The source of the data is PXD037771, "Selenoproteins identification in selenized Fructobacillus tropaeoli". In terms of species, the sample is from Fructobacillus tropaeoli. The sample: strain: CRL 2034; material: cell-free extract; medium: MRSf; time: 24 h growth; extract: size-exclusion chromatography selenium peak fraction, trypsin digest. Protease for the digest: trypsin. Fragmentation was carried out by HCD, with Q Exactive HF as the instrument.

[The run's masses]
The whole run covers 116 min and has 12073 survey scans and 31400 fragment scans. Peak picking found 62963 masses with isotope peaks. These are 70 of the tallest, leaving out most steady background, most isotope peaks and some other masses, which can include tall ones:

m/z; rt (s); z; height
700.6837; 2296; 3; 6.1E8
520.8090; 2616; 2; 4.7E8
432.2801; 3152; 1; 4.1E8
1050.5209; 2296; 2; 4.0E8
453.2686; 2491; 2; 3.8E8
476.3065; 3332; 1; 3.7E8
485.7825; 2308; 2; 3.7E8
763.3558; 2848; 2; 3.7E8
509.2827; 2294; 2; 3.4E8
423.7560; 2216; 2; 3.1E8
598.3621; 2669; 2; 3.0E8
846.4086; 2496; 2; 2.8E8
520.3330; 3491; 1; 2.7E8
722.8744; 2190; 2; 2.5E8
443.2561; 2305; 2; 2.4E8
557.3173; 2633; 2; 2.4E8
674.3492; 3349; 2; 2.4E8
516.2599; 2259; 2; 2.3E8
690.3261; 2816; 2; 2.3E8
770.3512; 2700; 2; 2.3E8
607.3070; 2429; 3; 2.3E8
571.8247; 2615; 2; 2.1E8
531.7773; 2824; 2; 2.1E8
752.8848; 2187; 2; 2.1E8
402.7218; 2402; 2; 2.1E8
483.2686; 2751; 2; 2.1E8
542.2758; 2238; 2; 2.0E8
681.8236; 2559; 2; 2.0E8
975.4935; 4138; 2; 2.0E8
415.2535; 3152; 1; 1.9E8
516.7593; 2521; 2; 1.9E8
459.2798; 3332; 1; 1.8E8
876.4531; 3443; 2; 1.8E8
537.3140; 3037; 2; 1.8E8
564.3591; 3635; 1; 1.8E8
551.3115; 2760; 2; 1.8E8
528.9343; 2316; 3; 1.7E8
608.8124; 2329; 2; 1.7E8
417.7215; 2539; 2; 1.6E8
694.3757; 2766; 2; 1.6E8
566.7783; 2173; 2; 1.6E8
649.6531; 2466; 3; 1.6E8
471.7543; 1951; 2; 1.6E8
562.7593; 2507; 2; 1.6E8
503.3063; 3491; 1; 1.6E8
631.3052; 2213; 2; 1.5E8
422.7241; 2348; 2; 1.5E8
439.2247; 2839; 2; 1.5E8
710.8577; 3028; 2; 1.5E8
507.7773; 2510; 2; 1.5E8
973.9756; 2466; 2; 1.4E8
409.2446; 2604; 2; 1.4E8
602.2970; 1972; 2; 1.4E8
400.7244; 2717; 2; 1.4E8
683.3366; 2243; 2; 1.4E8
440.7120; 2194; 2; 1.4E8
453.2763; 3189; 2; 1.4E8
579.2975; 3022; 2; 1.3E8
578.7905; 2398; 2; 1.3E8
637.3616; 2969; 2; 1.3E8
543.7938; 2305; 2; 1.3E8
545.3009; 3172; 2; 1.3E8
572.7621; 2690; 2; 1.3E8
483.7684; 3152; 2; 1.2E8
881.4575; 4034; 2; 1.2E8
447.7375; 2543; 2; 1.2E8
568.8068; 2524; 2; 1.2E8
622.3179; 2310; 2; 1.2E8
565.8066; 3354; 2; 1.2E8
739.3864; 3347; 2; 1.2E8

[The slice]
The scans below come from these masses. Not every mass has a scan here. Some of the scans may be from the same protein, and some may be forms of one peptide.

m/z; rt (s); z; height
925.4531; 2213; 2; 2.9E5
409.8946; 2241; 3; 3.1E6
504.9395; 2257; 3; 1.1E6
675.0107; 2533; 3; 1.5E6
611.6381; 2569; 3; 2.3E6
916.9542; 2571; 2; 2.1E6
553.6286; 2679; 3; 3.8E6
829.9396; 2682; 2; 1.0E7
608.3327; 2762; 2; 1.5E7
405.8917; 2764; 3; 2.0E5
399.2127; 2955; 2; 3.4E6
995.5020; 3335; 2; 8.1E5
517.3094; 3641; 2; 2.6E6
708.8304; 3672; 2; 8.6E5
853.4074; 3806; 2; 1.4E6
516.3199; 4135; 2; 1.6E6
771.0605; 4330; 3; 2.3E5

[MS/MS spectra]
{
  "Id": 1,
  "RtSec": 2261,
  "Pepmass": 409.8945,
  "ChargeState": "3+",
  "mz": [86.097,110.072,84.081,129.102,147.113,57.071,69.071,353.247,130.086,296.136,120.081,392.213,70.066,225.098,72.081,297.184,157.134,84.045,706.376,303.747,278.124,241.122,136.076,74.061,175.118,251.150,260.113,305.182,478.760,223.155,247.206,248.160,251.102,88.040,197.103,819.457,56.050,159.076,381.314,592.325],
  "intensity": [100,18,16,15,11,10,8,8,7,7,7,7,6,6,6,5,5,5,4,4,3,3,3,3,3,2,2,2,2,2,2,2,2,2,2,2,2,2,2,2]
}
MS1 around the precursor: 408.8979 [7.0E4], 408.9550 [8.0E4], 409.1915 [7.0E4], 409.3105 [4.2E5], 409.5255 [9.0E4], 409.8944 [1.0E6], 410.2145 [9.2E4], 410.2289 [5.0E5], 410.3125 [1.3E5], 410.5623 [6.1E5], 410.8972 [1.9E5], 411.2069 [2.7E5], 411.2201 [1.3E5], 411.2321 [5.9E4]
Fragment matches:
147.113 y(1) +K
74.061 y(1)++
248.160 y(2) +T
305.182 y(3) +G
392.213 y(4) +S
592.325 y(6) +SL
706.376 y(7) +N
819.457 y(8) +L
478.760 y(9)++ +H
129.102 y(1)-H2O
130.086 y(1)-NH3
157.134 a(2)
159.076 int. AS
197.103 int. SH-CO
223.155 int. HL-CO
225.098 int. SH
251.150 int. HL
278.124 int. ASH-H2O
296.136 int. ASH
84.081 imm. K-NH3
86.097 imm. L/I
110.072 imm. H
Proposed peptide: IASHLNSLSGTK
Reliability: 99%

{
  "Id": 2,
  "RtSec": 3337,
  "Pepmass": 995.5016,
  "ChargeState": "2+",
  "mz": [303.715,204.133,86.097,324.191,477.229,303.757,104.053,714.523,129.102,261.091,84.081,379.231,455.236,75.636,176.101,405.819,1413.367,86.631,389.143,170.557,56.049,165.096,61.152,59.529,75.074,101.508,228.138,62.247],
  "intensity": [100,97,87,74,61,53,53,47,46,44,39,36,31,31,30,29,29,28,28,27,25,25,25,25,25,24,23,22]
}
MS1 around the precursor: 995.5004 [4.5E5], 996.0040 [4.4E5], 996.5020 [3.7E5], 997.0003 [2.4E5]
Fragment matches:
204.133 y(2) +GK
477.229 y(5) +SAD
324.191 b(3) +[Gln->pyro-Glu]-QVI
455.236 b(4) +M
129.102 y(1)-H2O
84.081 imm. K-NH3
86.097 imm. L/I
104.053 imm. M
Proposed peptide: [Gln->pyro-Glu]-QVIMEQATKPYQISADGK
Reliability: 60%

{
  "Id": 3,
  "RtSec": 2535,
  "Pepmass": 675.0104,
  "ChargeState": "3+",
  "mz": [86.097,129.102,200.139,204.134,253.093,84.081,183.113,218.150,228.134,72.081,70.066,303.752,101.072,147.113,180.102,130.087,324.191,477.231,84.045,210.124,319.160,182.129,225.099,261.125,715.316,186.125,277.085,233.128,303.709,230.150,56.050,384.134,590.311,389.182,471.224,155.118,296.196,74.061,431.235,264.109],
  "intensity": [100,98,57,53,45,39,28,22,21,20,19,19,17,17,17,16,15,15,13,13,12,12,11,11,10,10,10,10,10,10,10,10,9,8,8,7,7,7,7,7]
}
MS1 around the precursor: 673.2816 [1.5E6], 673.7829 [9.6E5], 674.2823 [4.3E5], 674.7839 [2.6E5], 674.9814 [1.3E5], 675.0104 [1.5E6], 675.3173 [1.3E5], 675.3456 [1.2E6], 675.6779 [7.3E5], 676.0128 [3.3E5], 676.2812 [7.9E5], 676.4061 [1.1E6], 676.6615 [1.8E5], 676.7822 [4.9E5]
Fragment matches:
147.113 y(1) +K
74.061 y(1)++
204.134 y(2) +G
319.160 y(3) +D
477.231 y(5) +SA
590.311 y(6) +I
228.134 b(2) +QV
129.102 y(1)-H2O
130.087 y(1)-NH3
186.125 y(2)-H2O
210.124 b(2)-H2O
324.191 b(3)-NH3
471.224 b(4)-NH3
101.072 a(1)
200.139 a(2)
230.150 int. TK
261.125 int. IM[Oxidation]
277.085 int. M[Oxidation]E
389.182 int. PYQ
70.066 imm. P
72.081 imm. V
84.045 imm. E-H2O
84.081 imm. K-NH3
86.097 imm. L/I
Proposed peptide: QVIM[Oxidation]EQATKPYQISADGK
Reliability: 90%

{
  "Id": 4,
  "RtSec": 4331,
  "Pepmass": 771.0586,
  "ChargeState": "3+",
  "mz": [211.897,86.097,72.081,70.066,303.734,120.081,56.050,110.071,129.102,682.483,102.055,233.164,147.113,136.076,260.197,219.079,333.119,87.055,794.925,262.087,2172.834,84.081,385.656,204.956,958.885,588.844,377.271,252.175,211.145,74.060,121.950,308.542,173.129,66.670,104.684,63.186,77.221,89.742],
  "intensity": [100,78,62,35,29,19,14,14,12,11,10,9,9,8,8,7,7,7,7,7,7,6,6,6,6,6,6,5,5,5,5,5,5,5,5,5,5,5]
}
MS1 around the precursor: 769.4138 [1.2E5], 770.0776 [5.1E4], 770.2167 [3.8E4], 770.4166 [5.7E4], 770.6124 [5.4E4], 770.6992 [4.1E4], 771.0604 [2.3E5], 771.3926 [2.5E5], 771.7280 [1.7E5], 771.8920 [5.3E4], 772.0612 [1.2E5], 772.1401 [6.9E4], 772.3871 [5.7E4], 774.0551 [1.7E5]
Fragment matches: -
Proposed peptide: none found

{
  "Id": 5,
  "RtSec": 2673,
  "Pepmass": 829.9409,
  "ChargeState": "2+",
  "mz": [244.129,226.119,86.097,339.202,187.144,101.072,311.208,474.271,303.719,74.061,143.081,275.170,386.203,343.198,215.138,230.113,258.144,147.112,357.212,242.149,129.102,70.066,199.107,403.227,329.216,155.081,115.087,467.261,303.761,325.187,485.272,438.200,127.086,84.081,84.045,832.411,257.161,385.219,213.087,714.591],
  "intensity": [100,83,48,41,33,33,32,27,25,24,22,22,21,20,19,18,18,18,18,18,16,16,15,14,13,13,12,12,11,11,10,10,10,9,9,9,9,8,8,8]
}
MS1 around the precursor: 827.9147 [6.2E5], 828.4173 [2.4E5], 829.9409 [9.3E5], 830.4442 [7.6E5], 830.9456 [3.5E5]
Fragment matches:
147.112 y(1) +K
275.170 y(2) +Q
403.227 y(3) +Q
474.271 y(4) +A
832.411 y(7) +TQE
143.081 b(2) +AA
244.129 b(3) +T
357.212 b(4) +L
485.272 b(5) +Q
129.102 y(1)-H2O
257.161 y(2)-H2O
258.144 y(2)-NH3
385.219 y(3)-H2O
386.203 y(3)-NH3
226.119 b(3)-H2O
339.202 b(4)-H2O
467.261 b(5)-H2O
115.087 a(2)
329.216 a(4)
187.144 int. TL-CO
215.138 int. TL
230.113 int. QT
242.149 int. LQ
325.187 int. TLQ-H2O
343.198 int. TLQ
74.061 imm. T
84.045 imm. E-H2O
84.081 imm. K-NH3
86.097 imm. L/I
101.072 imm. Q
Proposed peptide: AATLQTQLTQEAQQK
Reliability: 99%

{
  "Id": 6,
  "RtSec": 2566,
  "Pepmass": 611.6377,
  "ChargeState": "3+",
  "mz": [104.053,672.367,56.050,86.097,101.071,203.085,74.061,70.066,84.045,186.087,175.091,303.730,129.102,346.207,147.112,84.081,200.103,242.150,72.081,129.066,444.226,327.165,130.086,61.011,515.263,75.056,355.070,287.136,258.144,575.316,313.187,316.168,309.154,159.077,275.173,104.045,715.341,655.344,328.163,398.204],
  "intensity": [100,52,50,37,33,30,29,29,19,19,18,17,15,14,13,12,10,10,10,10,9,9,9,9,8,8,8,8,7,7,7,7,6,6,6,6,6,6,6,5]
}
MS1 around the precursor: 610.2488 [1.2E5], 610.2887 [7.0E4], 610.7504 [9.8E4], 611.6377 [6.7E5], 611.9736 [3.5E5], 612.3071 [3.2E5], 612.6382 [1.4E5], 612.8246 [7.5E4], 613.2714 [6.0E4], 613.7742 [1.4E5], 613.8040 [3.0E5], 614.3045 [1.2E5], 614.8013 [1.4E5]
Fragment matches:
147.112 y(1) +K
74.061 y(1)++
275.173 y(2) +Q
346.207 y(3) +A
575.316 y(5) +TQ
672.367 y(6) +P
203.085 b(2) +MA
316.168 b(3) +L
444.226 b(4) +Q
515.263 b(5) +A
129.102 y(1)-H2O
130.086 y(1)-NH3
258.144 y(2)-NH3
655.344 y(6)-NH3
175.091 a(2)
159.077 int. TG
186.087 int. GQ
200.103 int. QA
242.150 int. LQ
287.136 int. TGQ
309.154 int. PTQ-H2O
313.187 int. ALQ
327.165 int. PTQ
328.163 int. QAQ
398.204 int. PTQA
70.066 imm. P
84.045 imm. Q-NH3
84.081 imm. K-NH3
86.097 imm. L/I
101.071 imm. Q
104.053 imm. M
Proposed peptide: MALQAQTTGQMPTQAQK
Reliability: 99%

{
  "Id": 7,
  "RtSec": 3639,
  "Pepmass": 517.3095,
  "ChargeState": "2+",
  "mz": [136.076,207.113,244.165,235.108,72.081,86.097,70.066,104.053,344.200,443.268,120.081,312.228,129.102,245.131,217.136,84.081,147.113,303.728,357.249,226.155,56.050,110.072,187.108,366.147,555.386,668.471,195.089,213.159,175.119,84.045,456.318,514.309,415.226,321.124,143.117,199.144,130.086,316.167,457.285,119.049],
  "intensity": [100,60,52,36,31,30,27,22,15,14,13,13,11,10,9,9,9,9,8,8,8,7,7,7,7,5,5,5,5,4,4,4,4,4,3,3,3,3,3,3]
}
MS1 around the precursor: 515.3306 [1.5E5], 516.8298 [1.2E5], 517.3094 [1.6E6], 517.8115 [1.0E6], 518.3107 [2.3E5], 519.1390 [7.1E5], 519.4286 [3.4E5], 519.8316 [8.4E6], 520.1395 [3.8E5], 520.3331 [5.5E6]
Fragment matches:
147.113 y(1) +K
244.165 y(2) +P
357.249 y(3) +I
456.318 y(4) +V
555.386 y(5) +V
668.471 y(6) +L
235.108 b(2) +YA
366.147 b(3) +M
129.102 y(1)-H2O
130.086 y(1)-NH3
226.155 y(2)-H2O
207.113 a(2)
199.144 int. VV
213.159 int. LV
217.136 int. ML-CO
245.131 int. ML
312.228 int. LVV
316.167 int. AML
344.200 int. MLV
443.268 int. MLVV
70.066 imm. P
72.081 imm. V
84.081 imm. K-NH3
86.097 imm. L/I
104.053 imm. M
136.076 imm. Y
Proposed peptide: YAMLVVIPK
Reliability: 99%

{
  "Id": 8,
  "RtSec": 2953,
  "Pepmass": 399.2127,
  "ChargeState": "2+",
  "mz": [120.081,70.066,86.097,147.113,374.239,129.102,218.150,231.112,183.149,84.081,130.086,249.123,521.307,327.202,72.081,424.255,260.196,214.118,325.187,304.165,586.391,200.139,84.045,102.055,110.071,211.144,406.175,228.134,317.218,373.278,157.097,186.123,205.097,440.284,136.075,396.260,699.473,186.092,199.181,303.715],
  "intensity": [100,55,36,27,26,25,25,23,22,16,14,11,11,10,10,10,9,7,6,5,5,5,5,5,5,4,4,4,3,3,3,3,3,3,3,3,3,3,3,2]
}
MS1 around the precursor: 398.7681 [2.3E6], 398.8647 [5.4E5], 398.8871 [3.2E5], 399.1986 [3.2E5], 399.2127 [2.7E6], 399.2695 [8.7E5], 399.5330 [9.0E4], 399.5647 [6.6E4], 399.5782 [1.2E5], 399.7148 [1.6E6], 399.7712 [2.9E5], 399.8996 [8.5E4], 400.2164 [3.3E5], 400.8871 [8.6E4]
Fragment matches:
147.113 y(1) +K
218.150 y(2) +A
317.218 y(3) +V
374.239 y(4) +G
521.307 y(5) +F
129.102 y(1)-H2O
130.086 y(1)-NH3
200.139 y(2)-H2O
406.175 b(3)-H2O
102.055 a(1)
249.123 a(2)
157.097 int. GV
205.097 int. FG
228.134 int. GVA
304.165 int. FGV
72.081 imm. V
84.045 imm. E-H2O
84.081 imm. K-NH3
120.081 imm. F
Proposed peptide: EFFGVAK
Reliability: 99%

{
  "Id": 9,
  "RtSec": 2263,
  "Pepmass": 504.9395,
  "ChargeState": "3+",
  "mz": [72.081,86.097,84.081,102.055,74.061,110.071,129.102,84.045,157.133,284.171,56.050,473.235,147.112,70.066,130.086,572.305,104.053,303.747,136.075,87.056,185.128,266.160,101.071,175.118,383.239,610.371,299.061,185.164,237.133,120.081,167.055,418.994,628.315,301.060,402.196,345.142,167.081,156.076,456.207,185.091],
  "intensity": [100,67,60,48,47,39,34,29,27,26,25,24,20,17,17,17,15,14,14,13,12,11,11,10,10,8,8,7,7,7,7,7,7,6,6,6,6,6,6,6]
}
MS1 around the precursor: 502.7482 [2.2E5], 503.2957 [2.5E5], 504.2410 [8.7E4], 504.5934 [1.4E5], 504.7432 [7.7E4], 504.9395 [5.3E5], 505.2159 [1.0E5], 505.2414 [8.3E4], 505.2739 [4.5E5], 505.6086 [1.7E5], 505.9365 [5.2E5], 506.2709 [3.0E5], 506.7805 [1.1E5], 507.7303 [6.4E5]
Fragment matches:
147.112 y(1) +K
74.061 y(1)++
284.171 y(2) +H
383.239 y(3) +V
610.371 y(5) +NL
402.196 b(4)
473.235 b(5) +A
572.305 b(6) +V
129.102 y(1)-H2O
130.086 y(1)-NH3
266.160 y(2)-H2O
456.207 b(5)-NH3
237.133 int. VH
345.142 int. GSEA
72.081 imm. V
84.045 imm. E-H2O
84.081 imm. K-NH3
86.097 imm. L/I
87.056 imm. N
102.055 imm. E
110.071 imm. H
Proposed peptide: KGSEAVETTNLVHK
Reliability: 99%

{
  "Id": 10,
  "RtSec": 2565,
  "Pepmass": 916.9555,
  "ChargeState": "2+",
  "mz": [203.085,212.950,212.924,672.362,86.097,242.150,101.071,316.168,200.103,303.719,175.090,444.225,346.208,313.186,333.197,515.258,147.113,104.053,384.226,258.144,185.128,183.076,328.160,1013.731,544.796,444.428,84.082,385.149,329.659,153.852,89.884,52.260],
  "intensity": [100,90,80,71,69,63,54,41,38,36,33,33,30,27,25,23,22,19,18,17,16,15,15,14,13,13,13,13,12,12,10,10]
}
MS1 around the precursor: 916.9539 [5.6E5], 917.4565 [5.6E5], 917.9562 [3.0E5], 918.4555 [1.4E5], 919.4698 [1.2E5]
The same neutral mass as scan 6, in a different charge state and at about the same time. The peaks in common include scan 6's b(2), b(3), b(4), b(5), y(1), y(3) and y(6).
Fragment matches:
147.113 y(1) +K
346.208 y(3) +AQ
672.362 y(6) +PTQ
203.085 b(2) +MA
316.168 b(3) +L
444.225 b(4) +Q
515.258 b(5) +A
258.144 y(2)-NH3
175.090 a(2)
185.128 int. AL
200.103 int. QA
242.150 int. LQ
313.186 int. ALQ
328.160 int. QAQ
384.226 int. ALQA
84.082 imm. K-NH3
86.097 imm. L/I
101.071 imm. Q
104.053 imm. M
Proposed peptide: MALQAQTTGQMPTQAQK
Reliability: 90%

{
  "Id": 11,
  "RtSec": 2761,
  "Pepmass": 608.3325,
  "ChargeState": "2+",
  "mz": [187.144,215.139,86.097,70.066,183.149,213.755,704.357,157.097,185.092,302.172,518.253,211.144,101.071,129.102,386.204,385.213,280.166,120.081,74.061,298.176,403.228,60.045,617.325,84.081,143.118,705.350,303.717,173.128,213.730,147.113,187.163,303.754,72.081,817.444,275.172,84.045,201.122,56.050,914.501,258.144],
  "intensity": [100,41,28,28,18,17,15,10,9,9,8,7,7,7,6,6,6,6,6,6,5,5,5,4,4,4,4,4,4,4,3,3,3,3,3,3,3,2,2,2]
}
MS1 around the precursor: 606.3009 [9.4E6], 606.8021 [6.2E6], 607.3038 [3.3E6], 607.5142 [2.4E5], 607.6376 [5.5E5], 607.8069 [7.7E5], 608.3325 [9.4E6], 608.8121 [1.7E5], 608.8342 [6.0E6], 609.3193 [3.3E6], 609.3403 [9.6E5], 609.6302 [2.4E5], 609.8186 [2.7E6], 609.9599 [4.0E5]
Fragment matches:
147.113 y(1) +K
275.172 y(2) +Q
403.228 y(3) +Q
518.253 y(4) +D
617.325 y(5) +V
704.357 y(6) +S
817.444 y(7) +L
914.501 y(8) +P
215.139 b(2) +TL
302.172 b(3) +S
129.102 y(1)-H2O
258.144 y(2)-NH3
386.204 y(3)-NH3
74.061 a(1)
187.144 a(2)
157.097 int. SP-CO
173.128 int. LS-CO
183.149 int. PL-CO
185.092 int. SP
201.122 int. LS
211.144 int. PL
280.166 int. LSP-H2O
298.176 int. LSP
60.045 imm. S
70.066 imm. P
72.081 imm. V
84.045 imm. Q-NH3
84.081 imm. K-NH3
86.097 imm. L/I
101.071 imm. Q
Proposed peptide: TLSPLSVDQQK
Reliability: 99%

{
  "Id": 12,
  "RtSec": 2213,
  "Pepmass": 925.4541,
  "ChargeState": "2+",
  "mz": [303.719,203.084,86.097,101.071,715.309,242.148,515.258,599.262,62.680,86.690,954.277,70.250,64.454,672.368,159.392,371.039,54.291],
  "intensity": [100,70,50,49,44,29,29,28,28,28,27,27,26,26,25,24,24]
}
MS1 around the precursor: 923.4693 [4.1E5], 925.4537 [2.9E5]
Fragment matches:
672.368 y(6)
203.084 b(2) +MA
515.258 b(5) +LQA
86.097 imm. L/I
101.071 imm. Q
Proposed peptide: MALQAQTTGQM[Oxidation]PTQAQK via the M+1 peak
Reliability: 60%

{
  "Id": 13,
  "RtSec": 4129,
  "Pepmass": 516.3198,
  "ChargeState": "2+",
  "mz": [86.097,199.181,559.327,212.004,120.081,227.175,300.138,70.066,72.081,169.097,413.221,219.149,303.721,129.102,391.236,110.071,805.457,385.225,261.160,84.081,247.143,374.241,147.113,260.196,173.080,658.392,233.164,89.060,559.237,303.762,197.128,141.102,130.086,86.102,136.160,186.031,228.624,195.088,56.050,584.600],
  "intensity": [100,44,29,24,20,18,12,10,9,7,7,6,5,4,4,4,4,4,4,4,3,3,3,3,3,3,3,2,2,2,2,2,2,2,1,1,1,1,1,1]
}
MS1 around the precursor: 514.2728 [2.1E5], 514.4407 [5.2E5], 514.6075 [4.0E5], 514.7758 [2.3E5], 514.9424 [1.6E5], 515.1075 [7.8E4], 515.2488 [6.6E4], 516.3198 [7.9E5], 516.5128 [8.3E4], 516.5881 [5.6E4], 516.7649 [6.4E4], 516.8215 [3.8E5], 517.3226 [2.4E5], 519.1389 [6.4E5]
Fragment matches:
147.113 y(1) +K
260.196 y(2) +L
391.236 y(3) +M
559.327 y(5) +PA
658.392 y(6) +V
805.457 y(7) +F
227.175 b(2) +LL
374.241 b(3) +F
129.102 y(1)-H2O
130.086 y(1)-NH3
199.181 a(2)
141.102 int. PA-CO
169.097 int. PA
197.128 int. VP
219.149 int. FV-CO
233.164 int. LF-CO
247.143 int. FV
261.160 int. LF
300.138 int. PAM
413.221 int. PAML
70.066 imm. P
72.081 imm. V
84.081 imm. K-NH3
86.097 imm. L/I
120.081 imm. F
Proposed peptide: LLFVPAMLK
Reliability: 99%

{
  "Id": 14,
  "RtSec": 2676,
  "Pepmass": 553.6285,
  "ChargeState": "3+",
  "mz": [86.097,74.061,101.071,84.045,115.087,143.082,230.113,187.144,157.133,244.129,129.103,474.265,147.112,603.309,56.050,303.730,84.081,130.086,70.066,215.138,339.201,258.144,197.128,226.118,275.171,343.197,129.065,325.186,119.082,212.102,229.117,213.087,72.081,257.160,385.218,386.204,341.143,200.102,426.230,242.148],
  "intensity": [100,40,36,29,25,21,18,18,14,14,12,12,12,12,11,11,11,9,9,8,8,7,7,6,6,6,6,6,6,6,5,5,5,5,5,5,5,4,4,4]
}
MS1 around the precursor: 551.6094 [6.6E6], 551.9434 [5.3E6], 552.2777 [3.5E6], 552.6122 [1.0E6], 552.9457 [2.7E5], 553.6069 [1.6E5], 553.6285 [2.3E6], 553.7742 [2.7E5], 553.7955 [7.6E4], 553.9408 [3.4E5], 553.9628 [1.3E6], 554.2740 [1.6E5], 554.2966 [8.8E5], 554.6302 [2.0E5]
The same neutral mass as scan 5, in a different charge state and at about the same time. Shared peaks include that scan's b(2), b(3), y(1), y(2) and y(4).
Fragment matches:
147.112 y(1) +K
74.061 y(1)++
275.171 y(2) +Q
474.265 y(4) +AQ
603.309 y(5) +E
143.082 b(2) +AA
244.129 b(3) +T
129.103 y(1)-H2O
130.086 y(1)-NH3
257.160 y(2)-H2O
258.144 y(2)-NH3
385.218 y(3)-H2O
386.204 y(3)-NH3
226.118 b(3)-H2O
339.201 b(4)-H2O
115.087 a(2)
187.144 int. TL-CO
197.128 int. TL-H2O
200.102 int. AQ
212.102 int. QT-H2O
215.138 int. TL
230.113 int. QT
242.148 int. LQ
325.186 int. TLQ-H2O
343.197 int. TLQ
84.045 imm. E-H2O
84.081 imm. K-NH3
86.097 imm. L/I
101.071 imm. Q
Proposed peptide: AATLQTQLTQEAQQK
Reliability: 90%

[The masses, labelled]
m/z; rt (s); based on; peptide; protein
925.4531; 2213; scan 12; MALQAQTTGQM[Oxidation]PTQAQK via the M+1 peak (uncertain); MMPL/SSD domain (A0ABM9MXN6), if the peptide is right
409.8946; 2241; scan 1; IASHLNSLSGTK; MMPL/SSD domain (A0ABM9MXN6)
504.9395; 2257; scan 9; KGSEAVETTNLVHK; MMPL/SSD domain (A0ABM9MXN6)
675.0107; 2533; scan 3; QVIM[Oxidation]EQATKPYQISADGK; MMPL/SSD domain (A0ABM9MXN6)
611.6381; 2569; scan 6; MALQAQTTGQMPTQAQK; MMPL/SSD domain (A0ABM9MXN6)
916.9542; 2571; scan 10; MALQAQTTGQMPTQAQK; MMPL/SSD domain (A0ABM9MXN6)
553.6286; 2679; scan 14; AATLQTQLTQEAQQK; MMPL/SSD domain (A0ABM9MXN6)
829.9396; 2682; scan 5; AATLQTQLTQEAQQK; MMPL/SSD domain (A0ABM9MXN6)
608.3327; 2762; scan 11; TLSPLSVDQQK; MMPL/SSD domain (A0ABM9MXN6)
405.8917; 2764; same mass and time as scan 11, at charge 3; TLSPLSVDQQK; MMPL/SSD domain (A0ABM9MXN6)
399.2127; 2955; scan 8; EFFGVAK; MMPL/SSD domain (A0ABM9MXN6)
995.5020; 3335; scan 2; [Gln->pyro-Glu]-QVIMEQATKPYQISADGK (uncertain); MMPL/SSD domain (A0ABM9MXN6), if the peptide is right
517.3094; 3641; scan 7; YAMLVVIPK; MMPL/SSD domain (A0ABM9MXN6)
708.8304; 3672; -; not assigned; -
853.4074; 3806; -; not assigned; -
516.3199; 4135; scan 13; LLFVPAMLK; MMPL/SSD domain (A0ABM9MXN6)
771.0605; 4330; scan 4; not assigned; -

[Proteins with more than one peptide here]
- Scans 1, 3, 5, 6, 7, 8, 9, 10, 11, 13 and 14: 9 peptides of MMPL/SSD domain (R53137_KAKDMLNK_01120, A0ABM9MXN6). These scans cover residues 435-489, 498-538, 629-635 and 733-741 of its 755 residues. Scans 2 and 12 may belong here too.